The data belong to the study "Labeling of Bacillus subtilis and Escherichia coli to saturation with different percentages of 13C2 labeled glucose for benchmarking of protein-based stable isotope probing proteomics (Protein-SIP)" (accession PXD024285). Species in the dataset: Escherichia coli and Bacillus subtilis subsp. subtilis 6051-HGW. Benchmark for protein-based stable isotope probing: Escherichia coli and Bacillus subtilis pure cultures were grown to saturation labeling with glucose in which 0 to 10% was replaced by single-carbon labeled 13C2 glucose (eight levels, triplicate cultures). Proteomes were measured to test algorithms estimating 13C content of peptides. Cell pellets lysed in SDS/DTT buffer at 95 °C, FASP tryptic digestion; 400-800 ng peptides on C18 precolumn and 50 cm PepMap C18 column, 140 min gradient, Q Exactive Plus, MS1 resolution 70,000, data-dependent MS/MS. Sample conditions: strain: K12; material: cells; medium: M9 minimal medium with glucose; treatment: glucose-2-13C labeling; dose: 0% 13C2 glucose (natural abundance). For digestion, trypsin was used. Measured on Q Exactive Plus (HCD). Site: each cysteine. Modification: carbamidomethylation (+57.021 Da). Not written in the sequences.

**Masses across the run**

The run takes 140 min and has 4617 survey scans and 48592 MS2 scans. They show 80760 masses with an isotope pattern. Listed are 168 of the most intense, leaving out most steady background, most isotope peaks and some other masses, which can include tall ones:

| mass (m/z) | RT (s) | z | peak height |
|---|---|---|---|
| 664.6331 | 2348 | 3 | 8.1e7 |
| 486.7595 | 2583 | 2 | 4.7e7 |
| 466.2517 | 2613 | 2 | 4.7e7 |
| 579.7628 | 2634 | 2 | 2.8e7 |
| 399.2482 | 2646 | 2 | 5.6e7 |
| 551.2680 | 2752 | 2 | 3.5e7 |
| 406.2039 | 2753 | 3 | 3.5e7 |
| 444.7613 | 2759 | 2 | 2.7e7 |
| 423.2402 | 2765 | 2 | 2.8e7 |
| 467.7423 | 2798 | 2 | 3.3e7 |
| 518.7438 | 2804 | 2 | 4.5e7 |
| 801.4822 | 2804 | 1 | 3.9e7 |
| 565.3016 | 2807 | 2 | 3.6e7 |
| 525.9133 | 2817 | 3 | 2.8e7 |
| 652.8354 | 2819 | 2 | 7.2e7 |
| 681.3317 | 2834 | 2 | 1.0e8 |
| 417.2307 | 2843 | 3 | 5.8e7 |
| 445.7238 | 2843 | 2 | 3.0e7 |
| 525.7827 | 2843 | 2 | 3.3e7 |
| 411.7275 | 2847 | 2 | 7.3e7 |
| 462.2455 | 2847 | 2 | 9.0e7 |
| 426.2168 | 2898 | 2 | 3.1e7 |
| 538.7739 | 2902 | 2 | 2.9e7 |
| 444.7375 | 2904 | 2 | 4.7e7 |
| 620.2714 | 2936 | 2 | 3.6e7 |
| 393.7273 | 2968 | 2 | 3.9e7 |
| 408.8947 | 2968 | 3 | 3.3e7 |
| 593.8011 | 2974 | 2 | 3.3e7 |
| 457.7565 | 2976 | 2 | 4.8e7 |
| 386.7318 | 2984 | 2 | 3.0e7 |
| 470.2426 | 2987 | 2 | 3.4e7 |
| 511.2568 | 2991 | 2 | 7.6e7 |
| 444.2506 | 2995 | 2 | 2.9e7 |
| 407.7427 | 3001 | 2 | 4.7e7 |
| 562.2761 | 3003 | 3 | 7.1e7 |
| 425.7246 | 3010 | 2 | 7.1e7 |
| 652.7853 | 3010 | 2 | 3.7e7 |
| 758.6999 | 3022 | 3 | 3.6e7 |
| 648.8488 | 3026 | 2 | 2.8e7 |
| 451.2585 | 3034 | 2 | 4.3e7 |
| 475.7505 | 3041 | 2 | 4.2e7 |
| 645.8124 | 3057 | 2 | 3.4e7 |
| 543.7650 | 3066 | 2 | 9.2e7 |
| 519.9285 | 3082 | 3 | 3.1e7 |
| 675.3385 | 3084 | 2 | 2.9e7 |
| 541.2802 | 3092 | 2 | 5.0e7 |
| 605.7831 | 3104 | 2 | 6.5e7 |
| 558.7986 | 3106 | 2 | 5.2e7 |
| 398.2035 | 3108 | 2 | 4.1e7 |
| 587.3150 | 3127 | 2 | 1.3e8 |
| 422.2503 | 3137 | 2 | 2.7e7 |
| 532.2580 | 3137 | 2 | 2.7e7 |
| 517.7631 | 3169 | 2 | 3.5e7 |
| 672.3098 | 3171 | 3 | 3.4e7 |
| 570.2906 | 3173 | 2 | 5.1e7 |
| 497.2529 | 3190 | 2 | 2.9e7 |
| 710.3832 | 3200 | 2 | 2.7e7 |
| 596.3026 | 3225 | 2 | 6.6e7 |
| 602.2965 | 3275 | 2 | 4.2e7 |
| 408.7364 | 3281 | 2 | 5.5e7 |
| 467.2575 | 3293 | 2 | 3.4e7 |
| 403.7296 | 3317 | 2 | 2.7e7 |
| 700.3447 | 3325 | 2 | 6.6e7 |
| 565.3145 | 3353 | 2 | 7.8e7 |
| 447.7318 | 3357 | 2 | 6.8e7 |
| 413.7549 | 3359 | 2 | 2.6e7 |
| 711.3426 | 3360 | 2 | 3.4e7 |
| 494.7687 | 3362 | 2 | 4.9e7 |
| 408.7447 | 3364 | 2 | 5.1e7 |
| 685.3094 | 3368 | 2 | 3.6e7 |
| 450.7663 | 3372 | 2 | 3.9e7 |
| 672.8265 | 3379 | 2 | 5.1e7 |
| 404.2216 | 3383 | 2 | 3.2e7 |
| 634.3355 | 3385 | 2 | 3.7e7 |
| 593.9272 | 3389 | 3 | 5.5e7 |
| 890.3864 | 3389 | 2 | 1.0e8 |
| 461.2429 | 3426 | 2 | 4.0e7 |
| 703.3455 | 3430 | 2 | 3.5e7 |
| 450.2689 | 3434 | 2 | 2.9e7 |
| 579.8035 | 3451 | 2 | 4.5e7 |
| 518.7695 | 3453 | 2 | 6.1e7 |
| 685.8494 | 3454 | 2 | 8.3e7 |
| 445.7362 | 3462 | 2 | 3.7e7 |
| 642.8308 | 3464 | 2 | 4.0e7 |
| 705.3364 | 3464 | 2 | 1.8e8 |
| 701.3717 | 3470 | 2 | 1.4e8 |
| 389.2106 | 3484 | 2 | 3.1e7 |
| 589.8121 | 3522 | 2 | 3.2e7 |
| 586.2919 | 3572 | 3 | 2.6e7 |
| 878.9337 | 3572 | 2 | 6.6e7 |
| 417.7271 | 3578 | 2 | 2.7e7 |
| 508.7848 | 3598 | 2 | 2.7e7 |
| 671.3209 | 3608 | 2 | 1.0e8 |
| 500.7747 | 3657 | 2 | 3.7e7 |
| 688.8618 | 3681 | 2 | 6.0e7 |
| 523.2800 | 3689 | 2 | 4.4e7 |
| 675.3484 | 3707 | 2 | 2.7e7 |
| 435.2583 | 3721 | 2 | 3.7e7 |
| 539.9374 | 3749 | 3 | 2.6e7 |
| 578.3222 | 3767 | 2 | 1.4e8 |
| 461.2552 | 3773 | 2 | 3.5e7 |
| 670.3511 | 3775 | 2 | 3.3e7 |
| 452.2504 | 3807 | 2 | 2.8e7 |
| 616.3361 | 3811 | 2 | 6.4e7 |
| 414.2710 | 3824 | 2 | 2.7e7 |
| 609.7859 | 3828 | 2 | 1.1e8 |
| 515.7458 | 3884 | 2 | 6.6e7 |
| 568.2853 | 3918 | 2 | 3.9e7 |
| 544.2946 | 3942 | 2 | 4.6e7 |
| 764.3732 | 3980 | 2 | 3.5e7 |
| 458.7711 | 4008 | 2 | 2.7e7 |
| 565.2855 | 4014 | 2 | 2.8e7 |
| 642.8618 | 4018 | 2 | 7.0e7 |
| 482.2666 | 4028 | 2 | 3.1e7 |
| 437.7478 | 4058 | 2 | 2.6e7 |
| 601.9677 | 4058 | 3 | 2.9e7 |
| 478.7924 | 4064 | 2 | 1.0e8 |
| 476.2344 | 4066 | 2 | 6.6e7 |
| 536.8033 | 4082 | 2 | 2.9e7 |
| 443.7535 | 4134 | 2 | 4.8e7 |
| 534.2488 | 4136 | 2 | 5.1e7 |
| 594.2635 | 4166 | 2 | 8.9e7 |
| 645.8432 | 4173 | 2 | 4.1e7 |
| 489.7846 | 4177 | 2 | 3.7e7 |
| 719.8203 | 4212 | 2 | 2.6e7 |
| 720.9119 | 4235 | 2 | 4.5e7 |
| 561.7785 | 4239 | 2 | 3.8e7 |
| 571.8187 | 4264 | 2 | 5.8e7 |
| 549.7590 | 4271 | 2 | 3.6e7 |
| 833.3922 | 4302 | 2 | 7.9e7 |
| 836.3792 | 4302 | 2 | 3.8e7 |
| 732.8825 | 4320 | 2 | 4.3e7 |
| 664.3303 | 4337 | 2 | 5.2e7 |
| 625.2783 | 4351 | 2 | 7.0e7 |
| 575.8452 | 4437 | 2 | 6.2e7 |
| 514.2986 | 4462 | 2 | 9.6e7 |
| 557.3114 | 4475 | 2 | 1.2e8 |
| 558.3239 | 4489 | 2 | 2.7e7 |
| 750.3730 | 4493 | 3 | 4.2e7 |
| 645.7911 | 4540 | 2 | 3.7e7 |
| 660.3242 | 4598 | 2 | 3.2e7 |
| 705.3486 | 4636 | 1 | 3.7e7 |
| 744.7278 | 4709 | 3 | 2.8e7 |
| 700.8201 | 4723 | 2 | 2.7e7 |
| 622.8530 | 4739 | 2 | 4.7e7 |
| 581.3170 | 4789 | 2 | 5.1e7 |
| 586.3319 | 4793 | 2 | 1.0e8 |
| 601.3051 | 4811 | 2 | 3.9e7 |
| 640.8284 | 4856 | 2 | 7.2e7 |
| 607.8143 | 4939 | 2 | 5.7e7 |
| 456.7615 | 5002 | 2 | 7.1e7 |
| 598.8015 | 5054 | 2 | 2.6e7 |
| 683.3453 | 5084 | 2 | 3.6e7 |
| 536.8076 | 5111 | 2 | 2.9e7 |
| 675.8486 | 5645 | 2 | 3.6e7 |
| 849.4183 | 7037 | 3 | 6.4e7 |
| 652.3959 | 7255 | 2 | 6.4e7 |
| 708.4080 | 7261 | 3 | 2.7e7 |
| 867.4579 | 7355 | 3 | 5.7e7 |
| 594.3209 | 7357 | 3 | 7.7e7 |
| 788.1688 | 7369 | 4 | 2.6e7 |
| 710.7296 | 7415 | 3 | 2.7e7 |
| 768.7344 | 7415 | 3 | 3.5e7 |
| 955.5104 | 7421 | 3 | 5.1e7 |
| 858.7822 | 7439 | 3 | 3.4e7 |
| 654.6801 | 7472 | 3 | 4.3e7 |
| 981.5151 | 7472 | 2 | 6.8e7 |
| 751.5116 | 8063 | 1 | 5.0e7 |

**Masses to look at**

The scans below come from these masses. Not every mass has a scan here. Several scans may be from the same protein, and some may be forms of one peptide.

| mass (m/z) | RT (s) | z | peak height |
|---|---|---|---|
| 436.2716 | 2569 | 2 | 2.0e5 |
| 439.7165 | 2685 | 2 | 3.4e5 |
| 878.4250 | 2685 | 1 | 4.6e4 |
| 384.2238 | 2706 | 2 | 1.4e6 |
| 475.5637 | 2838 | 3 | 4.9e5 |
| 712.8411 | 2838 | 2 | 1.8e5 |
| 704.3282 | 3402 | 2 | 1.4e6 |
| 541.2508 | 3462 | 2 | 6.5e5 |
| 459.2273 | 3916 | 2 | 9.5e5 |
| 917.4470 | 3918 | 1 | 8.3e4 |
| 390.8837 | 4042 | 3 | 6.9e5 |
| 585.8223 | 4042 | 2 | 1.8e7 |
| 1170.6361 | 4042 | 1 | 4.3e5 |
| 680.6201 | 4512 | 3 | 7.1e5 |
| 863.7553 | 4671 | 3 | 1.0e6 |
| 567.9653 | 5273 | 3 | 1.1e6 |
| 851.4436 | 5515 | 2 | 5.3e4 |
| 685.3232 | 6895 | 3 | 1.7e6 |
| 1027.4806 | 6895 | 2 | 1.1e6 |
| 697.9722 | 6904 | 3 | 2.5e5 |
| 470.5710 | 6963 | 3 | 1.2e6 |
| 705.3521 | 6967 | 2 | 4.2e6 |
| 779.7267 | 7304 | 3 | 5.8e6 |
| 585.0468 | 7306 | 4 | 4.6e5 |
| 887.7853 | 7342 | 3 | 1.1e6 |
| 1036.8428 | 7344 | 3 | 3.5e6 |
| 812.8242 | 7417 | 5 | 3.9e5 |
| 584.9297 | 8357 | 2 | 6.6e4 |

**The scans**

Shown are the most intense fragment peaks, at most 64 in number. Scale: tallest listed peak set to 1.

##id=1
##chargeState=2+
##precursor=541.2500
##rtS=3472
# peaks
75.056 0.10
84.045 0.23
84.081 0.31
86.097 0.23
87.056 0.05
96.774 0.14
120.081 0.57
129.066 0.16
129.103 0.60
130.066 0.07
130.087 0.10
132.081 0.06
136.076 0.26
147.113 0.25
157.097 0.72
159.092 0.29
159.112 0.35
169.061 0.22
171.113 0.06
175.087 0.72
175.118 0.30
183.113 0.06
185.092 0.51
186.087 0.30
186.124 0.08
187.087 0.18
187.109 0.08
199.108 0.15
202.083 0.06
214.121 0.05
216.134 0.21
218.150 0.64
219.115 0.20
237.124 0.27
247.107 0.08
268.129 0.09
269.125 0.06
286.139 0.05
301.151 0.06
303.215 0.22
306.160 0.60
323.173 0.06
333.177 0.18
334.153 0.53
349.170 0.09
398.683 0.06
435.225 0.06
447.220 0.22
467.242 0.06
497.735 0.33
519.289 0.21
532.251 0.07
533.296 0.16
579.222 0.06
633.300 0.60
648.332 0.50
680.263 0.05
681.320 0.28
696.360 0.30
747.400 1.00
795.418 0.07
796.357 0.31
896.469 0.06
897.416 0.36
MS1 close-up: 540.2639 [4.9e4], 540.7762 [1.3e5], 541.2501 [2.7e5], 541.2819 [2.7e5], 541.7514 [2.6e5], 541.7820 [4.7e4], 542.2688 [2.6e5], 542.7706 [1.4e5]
Interpretation: SPTYWNN[Deamidated]AK - 0.98
Interpreted peaks: imm. K-NH3 84.081, imm. N 87.056, y1-H2O+ 129.103, y1-NH3+ 130.087, imm. Y 136.076, y1+ 147.113, a2+ 157.097, imm. W 159.092, b2+ 185.092, y2+ 218.150, b3-H2O+ 268.129, b3+ 286.139, y3+ 333.177, y6++ 398.683, y4+ 447.220, y8++ 497.735, prec-H2O++ 532.251, int. YWNN[Deamidated] 579.222, y5+ 633.300, y6+ 796.357, y7+ 897.416

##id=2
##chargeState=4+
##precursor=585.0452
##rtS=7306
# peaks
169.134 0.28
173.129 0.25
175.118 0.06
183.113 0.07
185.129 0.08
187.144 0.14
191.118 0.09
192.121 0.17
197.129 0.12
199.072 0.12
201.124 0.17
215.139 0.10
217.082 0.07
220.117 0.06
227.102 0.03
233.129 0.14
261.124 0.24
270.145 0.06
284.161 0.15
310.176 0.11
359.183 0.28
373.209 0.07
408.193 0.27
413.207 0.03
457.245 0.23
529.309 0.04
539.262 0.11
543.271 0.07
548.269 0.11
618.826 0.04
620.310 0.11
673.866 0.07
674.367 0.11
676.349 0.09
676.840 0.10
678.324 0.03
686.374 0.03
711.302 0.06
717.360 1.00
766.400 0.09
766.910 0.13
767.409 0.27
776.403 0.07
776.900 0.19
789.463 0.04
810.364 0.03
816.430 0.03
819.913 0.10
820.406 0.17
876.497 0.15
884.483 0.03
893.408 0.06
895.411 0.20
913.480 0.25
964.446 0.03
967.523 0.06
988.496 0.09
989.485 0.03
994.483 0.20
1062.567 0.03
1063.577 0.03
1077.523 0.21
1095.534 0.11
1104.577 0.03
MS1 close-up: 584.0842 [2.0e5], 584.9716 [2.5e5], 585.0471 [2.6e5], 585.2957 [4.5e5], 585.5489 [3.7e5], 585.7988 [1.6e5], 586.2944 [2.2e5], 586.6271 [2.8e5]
Interpretation: AIDDHTLEVTLSEPVPYFYK - 0.99
Interpreted peaks: b2+ 185.129, y2+ 310.176, y5++ 359.183, int. PYF 408.193, y3+ 457.245, b10-H2O++ 539.262, b10++ 548.269, y4+ 620.310, y5+ 717.360, y6+ 816.430, b8+ 895.411, y7+ 913.480, b9+ 994.483, b10-H2O+ 1077.523, b10+ 1095.534

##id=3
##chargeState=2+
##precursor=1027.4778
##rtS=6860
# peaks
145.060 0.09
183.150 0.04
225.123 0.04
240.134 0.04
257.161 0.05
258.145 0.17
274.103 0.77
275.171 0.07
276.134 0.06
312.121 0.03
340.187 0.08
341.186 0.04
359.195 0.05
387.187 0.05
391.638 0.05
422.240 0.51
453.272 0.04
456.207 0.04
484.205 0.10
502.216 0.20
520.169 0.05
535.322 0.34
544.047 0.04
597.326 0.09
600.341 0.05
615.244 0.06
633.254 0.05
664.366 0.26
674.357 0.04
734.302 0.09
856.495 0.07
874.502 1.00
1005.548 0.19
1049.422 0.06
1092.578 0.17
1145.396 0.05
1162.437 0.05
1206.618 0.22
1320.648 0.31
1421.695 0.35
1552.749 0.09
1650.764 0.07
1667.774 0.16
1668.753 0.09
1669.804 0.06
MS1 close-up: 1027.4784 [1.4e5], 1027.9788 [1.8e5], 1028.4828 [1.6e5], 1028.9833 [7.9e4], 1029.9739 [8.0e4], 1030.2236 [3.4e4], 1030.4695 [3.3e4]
Interpretation: SGEIDMTNNSMPIELFQK - 0.99
Interpreted peaks: b2+ 145.060, y2-H2O+ 257.161, y2-NH3+ 258.145, b3+ 274.103, y2+ 275.171, int. FQ 276.134, int. PIE 340.187, a4+ 359.195, b4+ 387.187, y3+ 422.240, int. PIEL 453.272, b5-H2O+ 484.205, b5+ 502.216, y4+ 535.322, int. PIELF 600.341, b6-H2O+ 615.244, b6+ 633.254, y5+ 664.366, b7+ 734.302, y7-H2O+ 856.495, y7+ 874.502, y8+ 1005.548, b10+ 1049.422, y9+ 1092.578, y10+ 1206.618, y12+ 1421.695, y13+ 1552.749, y14+ 1667.774

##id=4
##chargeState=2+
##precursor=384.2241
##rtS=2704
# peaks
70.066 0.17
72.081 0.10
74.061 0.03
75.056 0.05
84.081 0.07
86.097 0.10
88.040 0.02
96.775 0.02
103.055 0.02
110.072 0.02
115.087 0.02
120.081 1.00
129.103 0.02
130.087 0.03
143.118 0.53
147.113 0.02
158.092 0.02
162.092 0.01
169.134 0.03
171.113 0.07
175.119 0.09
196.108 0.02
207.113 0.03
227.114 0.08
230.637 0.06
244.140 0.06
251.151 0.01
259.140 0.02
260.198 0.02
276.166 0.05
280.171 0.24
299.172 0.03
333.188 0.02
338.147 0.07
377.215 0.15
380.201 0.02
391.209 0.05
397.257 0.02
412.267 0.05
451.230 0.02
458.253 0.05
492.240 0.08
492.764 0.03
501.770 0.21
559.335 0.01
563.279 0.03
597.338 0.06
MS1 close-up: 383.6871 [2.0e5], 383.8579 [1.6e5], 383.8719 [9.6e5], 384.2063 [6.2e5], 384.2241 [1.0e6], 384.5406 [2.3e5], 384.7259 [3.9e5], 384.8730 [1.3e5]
Interpretation: GLAHEIK - 0.70
Interpreted peaks: imm. K-NH3 84.081, imm. L/I 86.097, imm. H 110.072, y1-H2O+ 129.103, y1-NH3+ 130.087, a2+ 143.118, y1+ 147.113, b2+ 171.113, y2+ 260.198, y5++ 299.172, int. AHE 338.147, int. LAHE 451.230, y5+ 597.338
Probable second peptide in the scan: FSRPVADTTR, 3+, precursor 383.87. Ions: y1+ 175.119, y2+ 276.166, y3+ 377.215, b3+ 391.209, y4+ 492.240, y5+ 563.279

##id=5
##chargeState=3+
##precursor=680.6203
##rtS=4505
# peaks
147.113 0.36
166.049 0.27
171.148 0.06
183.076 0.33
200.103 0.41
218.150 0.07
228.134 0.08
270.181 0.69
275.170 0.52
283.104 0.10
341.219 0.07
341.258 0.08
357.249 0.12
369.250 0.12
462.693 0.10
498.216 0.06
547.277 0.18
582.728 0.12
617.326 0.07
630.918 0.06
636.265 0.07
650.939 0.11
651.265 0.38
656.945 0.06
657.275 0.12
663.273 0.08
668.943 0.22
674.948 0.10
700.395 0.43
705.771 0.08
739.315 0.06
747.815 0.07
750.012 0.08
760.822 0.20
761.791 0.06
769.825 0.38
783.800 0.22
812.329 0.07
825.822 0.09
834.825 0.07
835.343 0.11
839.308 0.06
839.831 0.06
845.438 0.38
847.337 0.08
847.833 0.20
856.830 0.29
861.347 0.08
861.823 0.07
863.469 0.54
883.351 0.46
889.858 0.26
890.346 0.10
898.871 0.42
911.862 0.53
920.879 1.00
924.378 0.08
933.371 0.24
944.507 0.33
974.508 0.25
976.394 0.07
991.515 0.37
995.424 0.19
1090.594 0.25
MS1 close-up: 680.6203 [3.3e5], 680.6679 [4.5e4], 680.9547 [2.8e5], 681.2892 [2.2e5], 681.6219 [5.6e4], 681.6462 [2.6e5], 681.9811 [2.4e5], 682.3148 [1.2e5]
Interpretation: AQGNMPAYGYTPPYTDGAK and a calcium ion in place of two protons (+37.947 Da), position not fixed by the fragments - 0.40
Interpreted peaks: y1+ 147.113, b2-NH3+ 183.076, b2+ 200.103, y2+ 218.150, y3+ 275.170, y18+++ 656.945, y18+++ iso1 657.275, prec-NH3+++ 674.948, y14-H2O++ 760.822, y14++ 769.825, y15++ 835.343, y16-H2O++ 883.351, y17-H2O++ 911.862, y17++ 920.879, y18-NH3++ 976.394

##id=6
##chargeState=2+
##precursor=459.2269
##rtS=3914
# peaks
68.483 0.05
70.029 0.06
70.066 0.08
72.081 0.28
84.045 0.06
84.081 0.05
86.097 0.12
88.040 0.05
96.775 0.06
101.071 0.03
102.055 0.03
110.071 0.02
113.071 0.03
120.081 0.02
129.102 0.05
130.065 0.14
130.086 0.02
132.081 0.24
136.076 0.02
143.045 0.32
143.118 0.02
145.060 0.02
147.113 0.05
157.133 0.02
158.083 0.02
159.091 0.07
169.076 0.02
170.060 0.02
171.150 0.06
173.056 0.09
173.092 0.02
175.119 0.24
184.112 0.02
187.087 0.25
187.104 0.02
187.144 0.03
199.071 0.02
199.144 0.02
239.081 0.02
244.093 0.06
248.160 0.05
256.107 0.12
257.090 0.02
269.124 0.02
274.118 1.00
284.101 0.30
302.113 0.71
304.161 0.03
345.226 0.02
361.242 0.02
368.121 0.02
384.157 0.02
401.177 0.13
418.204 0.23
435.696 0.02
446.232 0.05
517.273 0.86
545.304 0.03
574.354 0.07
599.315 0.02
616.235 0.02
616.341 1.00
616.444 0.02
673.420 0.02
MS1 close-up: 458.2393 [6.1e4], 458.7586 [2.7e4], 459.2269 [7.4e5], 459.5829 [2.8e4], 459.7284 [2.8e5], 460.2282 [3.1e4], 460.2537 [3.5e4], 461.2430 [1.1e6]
Interpretation: DWVVNER - 0.99
Interpreted peaks: imm. V 72.081, imm. E-H2O 84.045, a1+ 88.040, imm. E 102.055, imm. W 159.091, int. VV-CO 171.150, y1+ 175.119, int. VV 199.144, int. NE 244.093, a2+ 274.118, b2-H2O+ 284.101, b2+ 302.113, y2+ 304.161, b3+ 401.177, y3+ 418.204, y4+ 517.273, y5-NH3+ 599.315, y5+ 616.341

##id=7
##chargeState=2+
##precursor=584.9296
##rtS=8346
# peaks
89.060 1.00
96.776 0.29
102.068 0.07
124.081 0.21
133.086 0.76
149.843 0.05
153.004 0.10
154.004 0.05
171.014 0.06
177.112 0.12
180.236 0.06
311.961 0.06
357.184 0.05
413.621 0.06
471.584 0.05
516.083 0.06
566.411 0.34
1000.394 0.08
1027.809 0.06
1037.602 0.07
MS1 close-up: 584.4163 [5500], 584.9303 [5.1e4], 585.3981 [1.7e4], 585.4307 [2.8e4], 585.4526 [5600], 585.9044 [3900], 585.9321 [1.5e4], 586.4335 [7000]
Interpretation: no reliable match

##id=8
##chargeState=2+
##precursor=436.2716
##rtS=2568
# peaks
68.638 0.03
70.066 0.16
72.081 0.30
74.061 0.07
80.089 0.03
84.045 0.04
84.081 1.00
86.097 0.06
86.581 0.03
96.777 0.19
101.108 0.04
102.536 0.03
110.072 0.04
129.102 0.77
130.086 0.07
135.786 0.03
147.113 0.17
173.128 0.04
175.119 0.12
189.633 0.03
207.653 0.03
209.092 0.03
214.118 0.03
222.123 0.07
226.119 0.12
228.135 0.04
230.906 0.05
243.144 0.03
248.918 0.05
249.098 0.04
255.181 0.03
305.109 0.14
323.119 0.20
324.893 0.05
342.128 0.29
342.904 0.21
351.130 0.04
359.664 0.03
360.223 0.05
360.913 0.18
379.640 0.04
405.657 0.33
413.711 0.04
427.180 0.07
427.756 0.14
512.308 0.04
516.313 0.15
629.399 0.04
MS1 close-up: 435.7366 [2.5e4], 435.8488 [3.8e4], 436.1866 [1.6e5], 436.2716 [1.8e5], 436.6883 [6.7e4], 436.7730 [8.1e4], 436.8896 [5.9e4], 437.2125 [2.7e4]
Interpretation: KNIGVNVK - 0.95
Interpreted peaks: imm. V 72.081, imm. K-NH3 84.081, imm. L/I 86.097, a1+ 101.108, y1-H2O+ 129.102, y1-NH3+ 130.086, y1+ 147.113, b2-NH3+ 226.119, b2+ 243.144, y3+ 360.223, prec-NH3++ 427.756, y5+ 516.313, y6+ 629.399

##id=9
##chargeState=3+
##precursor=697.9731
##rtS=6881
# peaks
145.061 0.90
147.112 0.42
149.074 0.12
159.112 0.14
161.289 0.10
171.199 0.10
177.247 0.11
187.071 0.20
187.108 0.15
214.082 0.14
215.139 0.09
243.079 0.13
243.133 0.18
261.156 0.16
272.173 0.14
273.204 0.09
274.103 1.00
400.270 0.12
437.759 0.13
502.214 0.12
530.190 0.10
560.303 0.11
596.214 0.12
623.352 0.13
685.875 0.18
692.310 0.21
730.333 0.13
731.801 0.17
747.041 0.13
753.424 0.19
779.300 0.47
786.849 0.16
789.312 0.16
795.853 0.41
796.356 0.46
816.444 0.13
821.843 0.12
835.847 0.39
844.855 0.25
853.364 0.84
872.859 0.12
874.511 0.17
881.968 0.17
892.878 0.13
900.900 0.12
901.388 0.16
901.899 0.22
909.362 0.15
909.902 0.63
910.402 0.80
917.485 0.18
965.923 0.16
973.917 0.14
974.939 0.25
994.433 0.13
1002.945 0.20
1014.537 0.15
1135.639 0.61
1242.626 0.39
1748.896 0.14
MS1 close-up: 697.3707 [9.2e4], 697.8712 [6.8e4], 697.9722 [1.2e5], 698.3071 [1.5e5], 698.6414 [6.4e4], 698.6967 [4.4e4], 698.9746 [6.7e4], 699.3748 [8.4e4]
Interpretation: no confident match

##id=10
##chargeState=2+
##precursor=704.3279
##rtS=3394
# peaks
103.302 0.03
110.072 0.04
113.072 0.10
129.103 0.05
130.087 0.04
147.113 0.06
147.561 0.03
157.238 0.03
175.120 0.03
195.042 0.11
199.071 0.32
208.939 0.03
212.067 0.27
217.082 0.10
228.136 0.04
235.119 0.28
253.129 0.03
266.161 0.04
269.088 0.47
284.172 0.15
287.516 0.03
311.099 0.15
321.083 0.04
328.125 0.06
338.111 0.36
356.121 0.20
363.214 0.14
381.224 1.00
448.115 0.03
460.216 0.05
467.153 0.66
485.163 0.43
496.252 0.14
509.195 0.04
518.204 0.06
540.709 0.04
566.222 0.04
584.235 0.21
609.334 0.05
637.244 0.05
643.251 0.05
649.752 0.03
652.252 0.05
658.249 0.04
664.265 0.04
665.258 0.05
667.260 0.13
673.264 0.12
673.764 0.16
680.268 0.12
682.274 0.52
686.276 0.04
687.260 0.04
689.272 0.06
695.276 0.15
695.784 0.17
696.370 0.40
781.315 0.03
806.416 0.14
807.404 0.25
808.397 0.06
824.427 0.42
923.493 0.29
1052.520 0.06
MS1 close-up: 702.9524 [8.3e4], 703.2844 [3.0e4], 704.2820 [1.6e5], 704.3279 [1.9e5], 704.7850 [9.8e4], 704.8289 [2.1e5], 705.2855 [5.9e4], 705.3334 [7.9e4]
Interpretation: N[Ammonia-loss]NGSEVQSLDPHK - 0.35; NN[Ammonia-loss]GSEVQSLDPHK - 0.35
Positional isomers that this scan does not fully resolve.
Interpreted peaks under the best match: imm. H 110.072, y1-H2O+ 129.103, y1-NH3+ 130.087, y1+ 147.113, b2-NH3+ 195.042, int. SE-H2O 199.071, b2+ 212.067, int. SE 217.082, int. VQ 228.136, int. PH 235.119, y2-H2O+ 266.161, b3+ 269.088, y2+ 284.172, a4+ 328.125, b4-H2O+ 338.111, b4+ 356.121, y3-H2O+ 363.214, y3+ 381.224, b5-H2O+ 467.153, b5+ 485.163, y4+ 496.252, b6-H2O+ 566.222, b6+ 584.235, y5+ 609.334, y6+ 696.370, b8-H2O+ 781.315, y7-H2O+ 806.416, y7-NH3+ 807.404, y7+ 824.427, y8+ 923.493

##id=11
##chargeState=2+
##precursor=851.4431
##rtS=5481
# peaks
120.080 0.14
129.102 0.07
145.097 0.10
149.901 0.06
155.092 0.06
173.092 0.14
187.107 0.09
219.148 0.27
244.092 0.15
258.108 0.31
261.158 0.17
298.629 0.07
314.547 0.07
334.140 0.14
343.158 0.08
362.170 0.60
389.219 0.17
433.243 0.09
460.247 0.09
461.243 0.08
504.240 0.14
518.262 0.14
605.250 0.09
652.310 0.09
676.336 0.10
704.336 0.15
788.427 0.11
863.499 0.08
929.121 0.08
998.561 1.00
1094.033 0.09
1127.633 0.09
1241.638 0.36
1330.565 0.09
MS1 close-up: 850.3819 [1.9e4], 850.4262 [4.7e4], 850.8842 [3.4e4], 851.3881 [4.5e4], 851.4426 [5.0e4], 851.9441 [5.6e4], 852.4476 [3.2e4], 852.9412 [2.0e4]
Interpretation: VFDVNEPLSQINQAK - 0.90
Interpreted peaks: imm. F 120.080, y1-H2O+ 129.102, a2+ 219.148, int. NE 244.092, int. VNE 343.158, b3+ 362.170, a4+ 433.243, y4+ 460.247, b4+ 461.243, b6+ 704.336, y7+ 788.427, y9+ 998.561, y11+ 1241.638

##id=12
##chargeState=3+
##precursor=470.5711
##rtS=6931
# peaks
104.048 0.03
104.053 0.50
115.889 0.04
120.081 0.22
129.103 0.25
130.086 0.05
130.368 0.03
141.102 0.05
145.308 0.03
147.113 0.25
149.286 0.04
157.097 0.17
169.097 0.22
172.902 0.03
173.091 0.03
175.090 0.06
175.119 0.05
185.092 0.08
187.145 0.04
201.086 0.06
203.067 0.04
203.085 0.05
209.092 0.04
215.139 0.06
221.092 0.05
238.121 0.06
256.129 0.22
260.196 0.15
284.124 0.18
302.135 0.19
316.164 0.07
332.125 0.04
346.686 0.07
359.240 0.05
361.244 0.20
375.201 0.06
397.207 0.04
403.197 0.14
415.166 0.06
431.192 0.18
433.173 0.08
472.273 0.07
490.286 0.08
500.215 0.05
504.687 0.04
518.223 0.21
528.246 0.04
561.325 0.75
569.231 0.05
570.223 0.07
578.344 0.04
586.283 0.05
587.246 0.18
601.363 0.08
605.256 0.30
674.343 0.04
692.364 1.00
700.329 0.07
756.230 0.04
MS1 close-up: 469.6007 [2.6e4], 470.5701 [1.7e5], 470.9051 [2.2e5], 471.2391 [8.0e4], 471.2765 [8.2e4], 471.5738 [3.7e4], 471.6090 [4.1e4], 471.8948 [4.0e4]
Interpretation: SPAFDSIMAETLK - 0.98
Interpreted peaks: imm. M 104.053, imm. F 120.081, y1-H2O+ 129.103, y1-NH3+ 130.086, int. PA-CO 141.102, y1+ 147.113, a2+ 157.097, int. PA 169.097, int. AE-CO 173.091, int. MA-CO 175.090, b2+ 185.092, int. TL-CO 187.145, int. AE 201.086, int. DS 203.067, int. MA 203.085, int. TL 215.139, b3-H2O+ 238.121, b3+ 256.129, y2+ 260.196, int. AET-H2O 284.124, int. AET 302.135, int. PAF 316.164, int. MAE 332.125, y6++ 346.686, y3+ 361.244, a4+ 375.201, b4+ 403.197, int. PAFD 431.192, int. MAET 433.173, y4-H2O+ 472.273, y4+ 490.286, b5-H2O+ 500.215, b5+ 518.223, y5+ 561.325, b6-H2O+ 587.246, b6+ 605.256, y6+ 692.364, b7-H2O+ 700.329

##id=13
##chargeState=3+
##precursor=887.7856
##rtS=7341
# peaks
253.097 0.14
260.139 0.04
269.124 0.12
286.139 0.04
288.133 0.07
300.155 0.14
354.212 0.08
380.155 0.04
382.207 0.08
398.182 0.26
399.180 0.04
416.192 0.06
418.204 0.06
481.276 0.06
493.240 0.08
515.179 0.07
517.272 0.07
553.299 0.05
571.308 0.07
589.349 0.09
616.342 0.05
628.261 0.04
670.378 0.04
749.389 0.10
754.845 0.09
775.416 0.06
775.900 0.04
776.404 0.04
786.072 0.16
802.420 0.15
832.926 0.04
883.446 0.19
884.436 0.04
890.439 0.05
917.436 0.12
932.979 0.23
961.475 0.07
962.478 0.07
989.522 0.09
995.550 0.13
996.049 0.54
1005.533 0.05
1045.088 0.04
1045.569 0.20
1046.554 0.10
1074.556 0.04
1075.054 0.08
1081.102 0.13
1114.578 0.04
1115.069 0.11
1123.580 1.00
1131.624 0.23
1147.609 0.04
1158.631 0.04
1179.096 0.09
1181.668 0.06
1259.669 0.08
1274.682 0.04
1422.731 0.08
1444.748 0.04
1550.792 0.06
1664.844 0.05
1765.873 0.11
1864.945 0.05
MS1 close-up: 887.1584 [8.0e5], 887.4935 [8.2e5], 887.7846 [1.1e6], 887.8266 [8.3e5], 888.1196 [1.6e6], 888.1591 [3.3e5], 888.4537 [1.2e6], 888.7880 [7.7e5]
Relative to scan 6, this peptide measures about 1743.90 Da heavier. The peaks in common include that scan's y3+, y4+ and y5+.
Interpretation: WTQPGNIVTNGAYTLKDWVVNER - 0.99
Interpreted peaks: a2+ 260.139, int. PGN 269.124, b2+ 288.133, int. PGNI 382.207, b3-H2O+ 398.182, b3+ 416.192, y3+ 418.204, int. PGNIV 481.276, y4+ 517.272, y9-NH3++ 571.308, y5+ 616.342, y20+++ 749.389, y13++ 775.900, y13++ iso1 776.404, y6+ 802.420, y14++ 832.926, y15++ 883.446, y16++ 932.979, y17++ 989.522, y19++ 1075.054, y20-H2O++ 1114.578, y20-NH3++ 1115.069, y20++ 1123.580, y9+ 1158.631, y21-NH3++ 1179.096, y10+ 1259.669, y11+ 1422.731, y13+ 1550.792, y14+ 1664.844, y15+ 1765.873, y16+ 1864.945
Probable second peptide in the scan: LGEVTAVPGRPIPVAQLADADALMVR, 3+, precursor 887.16. Ions: b3+ 300.155, y5+ 589.349, b7+ 670.378, y7+ 775.416, y8+ 890.439, y9+ 961.475, y10+ 1074.556

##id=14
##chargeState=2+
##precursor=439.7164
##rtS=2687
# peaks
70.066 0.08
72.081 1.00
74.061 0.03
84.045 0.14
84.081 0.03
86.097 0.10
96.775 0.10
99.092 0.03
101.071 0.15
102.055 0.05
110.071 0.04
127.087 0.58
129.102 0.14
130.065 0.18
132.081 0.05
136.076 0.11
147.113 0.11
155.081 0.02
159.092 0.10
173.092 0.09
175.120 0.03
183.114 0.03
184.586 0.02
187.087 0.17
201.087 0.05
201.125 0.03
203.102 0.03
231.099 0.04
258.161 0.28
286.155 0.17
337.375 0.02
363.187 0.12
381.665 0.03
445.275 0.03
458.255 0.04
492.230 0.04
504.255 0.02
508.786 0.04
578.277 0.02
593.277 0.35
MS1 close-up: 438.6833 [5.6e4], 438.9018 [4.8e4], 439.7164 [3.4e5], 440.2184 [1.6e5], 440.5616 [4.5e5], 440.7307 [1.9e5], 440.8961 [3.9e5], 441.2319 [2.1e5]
Interpretation: VWTESEK - 0.95
Interpreted peaks: imm. V 72.081, imm. T 74.061, imm. E-H2O 84.045, imm. K-NH3 84.081, imm. E 102.055, y1-H2O+ 129.102, y1+ 147.113, imm. W 159.092, int. TE-CO 203.102, int. TE 231.099, a2+ 258.161, b2+ 286.155, y3+ 363.187, y6-NH3++ 381.665, y4+ 492.230, y5+ 593.277

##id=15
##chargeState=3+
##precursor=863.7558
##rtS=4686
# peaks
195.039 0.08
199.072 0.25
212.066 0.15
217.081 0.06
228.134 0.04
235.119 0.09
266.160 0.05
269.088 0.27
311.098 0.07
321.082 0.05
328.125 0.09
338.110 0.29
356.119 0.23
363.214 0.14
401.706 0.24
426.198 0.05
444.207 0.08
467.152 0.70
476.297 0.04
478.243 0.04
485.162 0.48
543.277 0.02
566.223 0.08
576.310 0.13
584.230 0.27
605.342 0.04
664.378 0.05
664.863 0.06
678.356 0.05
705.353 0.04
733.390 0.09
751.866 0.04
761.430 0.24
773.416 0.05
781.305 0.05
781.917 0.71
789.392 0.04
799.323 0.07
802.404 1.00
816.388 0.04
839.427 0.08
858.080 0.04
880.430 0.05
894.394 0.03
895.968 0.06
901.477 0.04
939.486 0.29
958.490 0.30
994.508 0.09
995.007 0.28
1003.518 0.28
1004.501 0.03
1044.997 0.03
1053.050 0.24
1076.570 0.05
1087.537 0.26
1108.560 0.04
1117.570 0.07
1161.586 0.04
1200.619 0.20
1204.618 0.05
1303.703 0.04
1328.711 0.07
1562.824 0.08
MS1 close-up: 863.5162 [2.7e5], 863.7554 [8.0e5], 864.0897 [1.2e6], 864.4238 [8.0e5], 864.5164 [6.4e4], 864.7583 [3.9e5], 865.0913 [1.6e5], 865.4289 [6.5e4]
Interpretation: N[Ammonia-loss]NGSEVQSLDPHKIEGVPESNISR - 0.35; NN[Ammonia-loss]GSEVQSLDPHKIEGVPESNISR - 0.35
Positional isomers that this scan does not fully resolve.
Interpreted peaks under the best match: b2-NH3+ 195.039, int. SE-H2O 199.072, b2+ 212.066, int. SE 217.081, int. VQ 228.134, int. PH 235.119, int. HK 266.160, b3+ 269.088, a4+ 328.125, b4-H2O+ 338.110, b4+ 356.119, int. PHK 363.214, y7++ 401.706, int. SEVQ 444.207, b5-H2O+ 467.152, int. PHKI 476.297, int. DPHK 478.243, b5+ 485.162, b6-H2O+ 566.223, y5+ 576.310, b6+ 584.230, int. PHKIE 605.342, y12++ 664.863, y6+ 705.353, y13++ 733.390, b14++ 751.866, b8-H2O+ 781.305, y14++ 781.917, b8+ 799.323, y7+ 802.404, b15++ 816.388, y15++ 839.427, prec-NH3+++ 858.080, b9-H2O+ 894.394, y16++ 895.968, y8+ 901.477, y17++ 939.486, y9+ 958.490, y18-H2O++ 994.508, y18-NH3++ 995.007, y18++ 1003.518, y19++ 1053.050, y10+ 1087.537, y20-H2O++ 1108.560, y20++ 1117.570, y11+ 1200.619, y12+ 1328.711, y14+ 1562.824

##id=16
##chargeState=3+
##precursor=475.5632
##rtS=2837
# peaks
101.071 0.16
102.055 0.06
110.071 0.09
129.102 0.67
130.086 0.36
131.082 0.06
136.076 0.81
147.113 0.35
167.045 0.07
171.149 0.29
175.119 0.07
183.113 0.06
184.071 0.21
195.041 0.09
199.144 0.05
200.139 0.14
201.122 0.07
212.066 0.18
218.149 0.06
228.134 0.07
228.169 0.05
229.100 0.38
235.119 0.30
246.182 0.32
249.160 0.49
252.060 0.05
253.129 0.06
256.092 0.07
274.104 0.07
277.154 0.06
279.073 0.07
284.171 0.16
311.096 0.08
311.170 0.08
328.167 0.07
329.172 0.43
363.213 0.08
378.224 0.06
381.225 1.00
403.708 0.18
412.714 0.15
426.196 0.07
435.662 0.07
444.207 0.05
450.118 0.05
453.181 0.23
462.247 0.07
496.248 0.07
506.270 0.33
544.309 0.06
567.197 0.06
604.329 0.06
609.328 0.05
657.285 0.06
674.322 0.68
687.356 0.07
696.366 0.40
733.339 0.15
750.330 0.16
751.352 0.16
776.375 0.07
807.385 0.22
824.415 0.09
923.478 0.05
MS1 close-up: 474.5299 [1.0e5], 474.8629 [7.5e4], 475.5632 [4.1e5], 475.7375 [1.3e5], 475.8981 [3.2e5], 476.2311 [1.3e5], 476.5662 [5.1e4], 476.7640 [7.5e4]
Interpretation: NNGSEVQSLDPHK - 0.99
Interpreted peaks: imm. Q 101.071, imm. E 102.055, imm. H 110.071, y1-H2O+ 129.102, y1-NH3+ 130.086, y1+ 147.113, b2-NH3+ 212.066, int. GSE-H2O 256.092, int. GSE 274.104, y2+ 284.171, y3-H2O+ 363.213, y3+ 381.225, y7-H2O++ 403.708, y7++ 412.714, int. SEVQ 444.207, y8++ 462.247, y4+ 496.248, y5+ 609.328, y6+ 696.366, y7-NH3+ 807.385, y7+ 824.415, y8+ 923.478

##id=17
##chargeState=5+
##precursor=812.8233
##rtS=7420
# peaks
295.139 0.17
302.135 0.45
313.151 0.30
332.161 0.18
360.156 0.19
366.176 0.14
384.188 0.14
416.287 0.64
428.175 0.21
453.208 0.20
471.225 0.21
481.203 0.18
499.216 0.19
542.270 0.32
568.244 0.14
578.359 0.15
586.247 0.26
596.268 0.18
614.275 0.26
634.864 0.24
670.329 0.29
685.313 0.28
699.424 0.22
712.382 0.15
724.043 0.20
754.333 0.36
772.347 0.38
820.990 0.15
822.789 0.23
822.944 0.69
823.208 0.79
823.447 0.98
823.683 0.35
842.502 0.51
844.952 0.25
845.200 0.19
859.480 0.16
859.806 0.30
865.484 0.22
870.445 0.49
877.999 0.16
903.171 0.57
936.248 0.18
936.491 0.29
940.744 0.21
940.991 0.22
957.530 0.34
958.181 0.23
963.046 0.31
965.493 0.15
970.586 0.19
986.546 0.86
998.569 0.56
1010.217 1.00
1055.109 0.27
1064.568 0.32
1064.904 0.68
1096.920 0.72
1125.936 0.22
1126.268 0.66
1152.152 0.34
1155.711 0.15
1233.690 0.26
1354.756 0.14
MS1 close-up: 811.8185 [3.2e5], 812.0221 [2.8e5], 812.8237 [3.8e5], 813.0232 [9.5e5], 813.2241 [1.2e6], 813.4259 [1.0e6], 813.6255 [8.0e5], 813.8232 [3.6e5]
Interpretation: SVDPNTASPYASYLQYGHIAGIDEILEGKKPITDLGVK - 0.99
Interpreted peaks: int. PNT-H2O 295.139, b3+ 302.135, int. PNT 313.151, int. PYA 332.161, int. PNTA 384.188, y4+ 416.287, int. DPNT 428.175, y11++ 578.359, b6-H2O+ 596.268, b6+ 614.275, b7+ 685.313, y13++ 699.424, b8-H2O+ 754.333, b8+ 772.347, y23+++ 822.789, y8+ 842.502, y24+++ 865.484, y16++ 877.999, y25+++ 903.171, y26+++ 957.530, y18++ 963.046, y9+ 970.586, y27+++ 986.546, y19++ 998.569, y28+++ 1010.217, y20++ 1055.109, y29+++ 1064.568, y29+++ iso1 1064.904, y30+++ 1096.920, y31+++ 1125.936, y31+++ iso1 1126.268, y22++ 1152.152, y11+ 1155.711, y23++ 1233.690

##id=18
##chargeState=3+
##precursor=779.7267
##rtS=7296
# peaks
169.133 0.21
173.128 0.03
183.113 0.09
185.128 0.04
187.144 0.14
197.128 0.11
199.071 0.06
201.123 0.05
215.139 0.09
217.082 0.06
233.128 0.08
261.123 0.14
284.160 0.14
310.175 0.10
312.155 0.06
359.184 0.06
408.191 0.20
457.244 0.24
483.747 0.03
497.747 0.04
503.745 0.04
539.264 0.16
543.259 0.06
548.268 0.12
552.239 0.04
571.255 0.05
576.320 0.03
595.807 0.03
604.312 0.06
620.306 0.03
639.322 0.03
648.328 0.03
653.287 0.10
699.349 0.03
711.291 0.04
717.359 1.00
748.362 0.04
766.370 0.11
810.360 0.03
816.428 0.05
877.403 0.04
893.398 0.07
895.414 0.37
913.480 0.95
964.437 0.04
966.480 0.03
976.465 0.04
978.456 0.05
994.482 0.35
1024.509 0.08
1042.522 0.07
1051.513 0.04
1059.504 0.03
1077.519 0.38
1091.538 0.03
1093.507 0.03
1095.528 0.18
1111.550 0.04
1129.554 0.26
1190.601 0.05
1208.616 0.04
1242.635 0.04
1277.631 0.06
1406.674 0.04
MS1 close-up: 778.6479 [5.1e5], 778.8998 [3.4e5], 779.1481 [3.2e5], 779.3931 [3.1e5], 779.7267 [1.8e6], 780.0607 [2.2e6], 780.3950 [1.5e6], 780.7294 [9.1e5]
The same neutral mass as scan 2, in a different charge state and at about the same time. Shared peaks include that scan's b10++, y2+, y3+, y4+, y5+, y5++, y6+ and y7+.
Interpretation: AIDDHTLEVTLSEPVPYFYK - 0.99
Interpreted peaks: int. PV-CO 169.133, int. VT-CO 173.128, int. VT-H2O 183.113, b2+ 185.128, int. TL-CO 187.144, int. PV 197.128, int. SE-H2O 199.071, int. VT 201.123, int. TL 215.139, int. SE 217.082, int. PY-CO 233.128, int. PY 261.123, y2+ 310.175, y5++ 359.184, int. PYF 408.191, y3+ 457.244, b9++ 497.747, b10-H2O++ 539.264, b10++ 548.268, b5+ 552.239, int. PYFY 571.255, b11-H2O++ 595.807, int. PVPYF 604.312, y4+ 620.306, b12-H2O++ 639.322, b12++ 648.328, b6+ 653.287, y5+ 717.359, b7-H2O+ 748.362, b7+ 766.370, y6+ 816.428, b8-H2O+ 877.403, b8+ 895.414, y7+ 913.480, b9-H2O+ 976.465, b9+ 994.482, y8-H2O+ 1024.509, y8+ 1042.522, b10-H2O+ 1077.519, b10+ 1095.528, y9-H2O+ 1111.550, y9+ 1129.554, b11-H2O+ 1190.601, b11+ 1208.616, y10+ 1242.635, b12-H2O+ 1277.631, b13-H2O+ 1406.674

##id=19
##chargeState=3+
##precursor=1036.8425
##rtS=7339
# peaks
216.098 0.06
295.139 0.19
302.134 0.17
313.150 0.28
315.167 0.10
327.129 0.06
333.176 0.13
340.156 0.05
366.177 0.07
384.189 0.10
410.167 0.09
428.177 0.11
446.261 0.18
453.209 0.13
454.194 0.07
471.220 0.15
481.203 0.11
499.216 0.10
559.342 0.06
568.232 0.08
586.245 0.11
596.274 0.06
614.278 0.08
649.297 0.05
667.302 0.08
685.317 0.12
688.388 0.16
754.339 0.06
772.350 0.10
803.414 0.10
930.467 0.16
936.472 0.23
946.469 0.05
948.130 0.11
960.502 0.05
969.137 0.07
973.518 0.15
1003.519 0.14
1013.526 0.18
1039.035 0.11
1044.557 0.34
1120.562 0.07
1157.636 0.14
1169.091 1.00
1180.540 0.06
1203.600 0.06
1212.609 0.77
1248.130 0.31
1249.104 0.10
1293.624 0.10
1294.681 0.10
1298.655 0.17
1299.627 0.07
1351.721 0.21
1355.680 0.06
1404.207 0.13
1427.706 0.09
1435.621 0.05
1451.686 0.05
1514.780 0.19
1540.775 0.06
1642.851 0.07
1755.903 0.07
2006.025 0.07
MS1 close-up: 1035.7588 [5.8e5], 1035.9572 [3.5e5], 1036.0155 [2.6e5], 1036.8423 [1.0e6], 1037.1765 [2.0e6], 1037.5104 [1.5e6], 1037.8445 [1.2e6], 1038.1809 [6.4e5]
Compared with scan 17, the neutral mass is about 951.57 Da lighter. Shared peaks include scan 17's b3+, b6+, b7+ and b8+.
Interpretation: SVDPNTASPYASYLQYGHIAGIDEILEGK - 0.99
Interpreted peaks: int. NT 216.098, int. PNT-H2O 295.139, b3+ 302.134, int. PNT 313.150, y3-H2O+ 315.167, int. DPN 327.129, y3+ 333.176, int. PNTA 384.189, int. DPNT 428.177, y4+ 446.261, int. PNTAS 471.220, y5+ 559.342, b6-H2O+ 596.274, b6+ 614.278, b7-H2O+ 667.302, b7+ 685.317, y6+ 688.388, b8-H2O+ 754.339, b8+ 772.350, y7+ 803.414, y26+++ 936.472, y9+ 973.518, y18++ 1003.519, y19++ 1039.035, y10+ 1044.557, y20++ 1120.562, y11+ 1157.636, y21++ 1169.091, y22-H2O++ 1203.600, y22++ 1212.609, y23++ 1248.130, y24++ 1298.655, y13+ 1351.721, y25++ 1355.680, y26++ 1404.207, y14+ 1514.780, y15+ 1642.851, y18+ 2006.025

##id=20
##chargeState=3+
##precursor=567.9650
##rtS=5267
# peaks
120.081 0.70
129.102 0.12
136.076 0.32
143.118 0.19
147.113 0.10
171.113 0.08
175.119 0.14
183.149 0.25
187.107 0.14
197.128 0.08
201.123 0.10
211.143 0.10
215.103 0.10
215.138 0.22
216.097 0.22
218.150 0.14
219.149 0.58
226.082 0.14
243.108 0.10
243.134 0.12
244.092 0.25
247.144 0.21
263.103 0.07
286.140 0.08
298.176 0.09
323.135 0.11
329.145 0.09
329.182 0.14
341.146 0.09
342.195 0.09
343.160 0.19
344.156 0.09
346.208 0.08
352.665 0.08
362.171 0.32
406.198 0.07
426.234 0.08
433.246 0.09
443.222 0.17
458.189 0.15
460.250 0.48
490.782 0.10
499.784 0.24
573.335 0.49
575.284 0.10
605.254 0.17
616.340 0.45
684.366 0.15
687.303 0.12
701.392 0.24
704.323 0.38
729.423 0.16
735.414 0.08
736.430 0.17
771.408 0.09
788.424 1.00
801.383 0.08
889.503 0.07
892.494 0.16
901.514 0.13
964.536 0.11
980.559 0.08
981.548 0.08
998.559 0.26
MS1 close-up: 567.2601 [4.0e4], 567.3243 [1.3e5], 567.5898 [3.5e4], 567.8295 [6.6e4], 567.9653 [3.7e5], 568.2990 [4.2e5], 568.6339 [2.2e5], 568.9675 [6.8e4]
The same neutral mass as scan 11, in a different charge state, but 4 min earlier. Shared peaks include scan 11's b3+, b6+, y4+, y7+ and y9+.
Interpretation: VFDVNEPLSQINQAK - 0.99
Interpreted peaks: imm. F 120.081, y1-H2O+ 129.102, y1+ 147.113, int. PL-CO 183.149, int. DV-CO 187.107, y2-NH3+ 201.123, int. PL 211.143, int. DV 215.103, int. SQ 216.097, y2+ 218.150, a2+ 219.149, int. NE-H2O 226.082, int. NQ 243.108, int. NE 244.092, b2+ 247.144, int. FD 263.103, int. PLS 298.176, int. NEP-H2O 323.135, int. DVN 329.145, y3-NH3+ 329.182, int. NEP 341.146, int. VNE 343.160, b3-H2O+ 344.156, y3+ 346.208, b3+ 362.171, int. PLSQ 426.234, b4-H2O+ 443.222, int. DVNE 458.189, y4+ 460.250, y9-H2O++ 490.782, y9++ 499.784, y5+ 573.335, b5+ 575.284, y6-NH3+ 684.366, b6-NH3+ 687.303, y6+ 701.392, b6+ 704.323, y7-NH3+ 771.408, y7+ 788.424, b7+ 801.383, y8+ 901.514, y9-H2O+ 980.559, y9+ 998.559

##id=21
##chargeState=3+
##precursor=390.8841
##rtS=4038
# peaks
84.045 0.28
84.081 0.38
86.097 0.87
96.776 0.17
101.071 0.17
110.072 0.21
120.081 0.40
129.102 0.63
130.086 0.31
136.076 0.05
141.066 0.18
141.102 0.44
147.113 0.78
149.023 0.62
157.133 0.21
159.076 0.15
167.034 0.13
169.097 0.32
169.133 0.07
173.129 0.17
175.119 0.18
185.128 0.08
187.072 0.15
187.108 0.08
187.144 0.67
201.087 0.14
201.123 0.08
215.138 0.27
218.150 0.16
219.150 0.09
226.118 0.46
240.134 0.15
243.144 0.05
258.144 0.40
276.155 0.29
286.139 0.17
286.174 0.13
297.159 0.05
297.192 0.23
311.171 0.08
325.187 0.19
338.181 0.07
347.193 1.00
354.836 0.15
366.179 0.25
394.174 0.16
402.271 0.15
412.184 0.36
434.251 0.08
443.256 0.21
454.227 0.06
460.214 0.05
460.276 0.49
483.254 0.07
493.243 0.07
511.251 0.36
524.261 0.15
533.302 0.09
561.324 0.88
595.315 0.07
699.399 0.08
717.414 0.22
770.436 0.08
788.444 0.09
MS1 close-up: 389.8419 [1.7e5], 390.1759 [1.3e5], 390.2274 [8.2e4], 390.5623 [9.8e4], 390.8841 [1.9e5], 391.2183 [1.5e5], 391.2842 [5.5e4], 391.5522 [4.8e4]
Interpretation: ADVPAGVTLAEK - 0.99
Interpreted peaks: imm. E-H2O 84.045, imm. K-NH3 84.081, imm. L/I 86.097, y1-H2O+ 129.102, y1-NH3+ 130.086, int. PA-CO 141.102, y1+ 147.113, int. LA-CO 157.133, a2+ 159.076, int. PA 169.097, int. VT-CO 173.129, int. LA 185.128, b2+ 187.072, int. TL-CO 187.144, int. AE 201.087, int. VT 201.123, int. TL 215.138, int. PAG 226.118, a3+ 258.144, y2+ 276.155, b3+ 286.139, int. TLA 286.174, int. VPAG 325.187, y3+ 347.193, y9-H2O++ 434.251, y9++ 443.256, b5+ 454.227, y4+ 460.276, a6+ 483.254, b6-H2O+ 493.243, b6+ 511.251, y5+ 561.324, y7-H2O+ 699.399, y7+ 717.414, y8-H2O+ 770.436, y8+ 788.444

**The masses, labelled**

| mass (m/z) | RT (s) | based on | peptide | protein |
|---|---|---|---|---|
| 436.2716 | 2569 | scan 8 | KNIGVNVK | oppA |
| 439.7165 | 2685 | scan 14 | VWTESEK | ydhR |
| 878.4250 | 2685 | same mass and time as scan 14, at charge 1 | VWTESEK | ydhR |
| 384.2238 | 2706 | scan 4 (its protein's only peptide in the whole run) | GLAHEIK (uncertain) | glnL, if the peptide is right (rests on one peptide) |
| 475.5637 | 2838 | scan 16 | NNGSEVQSLDPHK | oppA |
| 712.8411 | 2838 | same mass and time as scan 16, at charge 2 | NNGSEVQSLDPHK | oppA |
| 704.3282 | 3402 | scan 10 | N[Ammonia-loss]NGSEVQSLDPHK (only a guess) | oppA, if the peptide is right |
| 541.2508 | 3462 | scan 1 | SPTYWNN[Deamidated]AK | oppA |
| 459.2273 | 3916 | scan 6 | DWVVNER | oppA |
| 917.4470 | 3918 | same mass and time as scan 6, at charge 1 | DWVVNER | oppA |
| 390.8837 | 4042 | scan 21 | ADVPAGVTLAEK | oppA |
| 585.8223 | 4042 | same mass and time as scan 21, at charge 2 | ADVPAGVTLAEK | oppA |
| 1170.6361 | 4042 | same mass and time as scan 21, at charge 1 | ADVPAGVTLAEK | oppA |
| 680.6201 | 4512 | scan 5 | AQGNMPAYGYTPPYTDGAK with a calcium ion in place of two protons (+37.947 Da) (unlocalised) (only a guess) | oppA, if the peptide is right |
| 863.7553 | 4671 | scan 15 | N[Ammonia-loss]NGSEVQSLDPHKIEGVPESNISR (only a guess) | oppA, if the peptide is right |
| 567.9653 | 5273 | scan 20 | VFDVNEPLSQINQAK | ydhR |
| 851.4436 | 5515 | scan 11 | VFDVNEPLSQINQAK | ydhR |
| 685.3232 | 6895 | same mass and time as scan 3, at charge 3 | SGEIDMTNNSMPIELFQK | oppA |
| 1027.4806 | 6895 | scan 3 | SGEIDMTNNSMPIELFQK | oppA |
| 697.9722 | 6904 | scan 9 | not assigned | - |
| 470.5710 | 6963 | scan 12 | SPAFDSIMAETLK | oppA |
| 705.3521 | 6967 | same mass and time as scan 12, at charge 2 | SPAFDSIMAETLK | oppA |
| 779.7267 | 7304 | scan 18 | AIDDHTLEVTLSEPVPYFYK | oppA |
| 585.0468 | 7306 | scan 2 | AIDDHTLEVTLSEPVPYFYK | oppA |
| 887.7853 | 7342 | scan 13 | WTQPGNIVTNGAYTLKDWVVNER | oppA |
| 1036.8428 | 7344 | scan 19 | SVDPNTASPYASYLQYGHIAGIDEILEGK | oppA |
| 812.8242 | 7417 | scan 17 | SVDPNTASPYASYLQYGHIAGIDEILEGKKPITDLGVK | oppA |
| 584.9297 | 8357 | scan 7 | not assigned | - |

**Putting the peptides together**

- Scans 1, 2, 3, 6, 8, 12, 13, 16, 17, 18, 19 and 21: 11 peptides of Periplasmic oligopeptide-binding protein OppA (oppA, P23843). These scans cover residues 27-38, 44-56, 126-183, 205-227, 233-241, 264-281, 410-417 and 469-481 of its 543 residues. Scans 5, 10 and 15 may belong here too.
- Scans 11, 14 and 20: 2 peptides of Putative monooxygenase YdhR (ydhR, P0ACX3). These scans cover residues 40-46 and 85-99 of its 101 residues.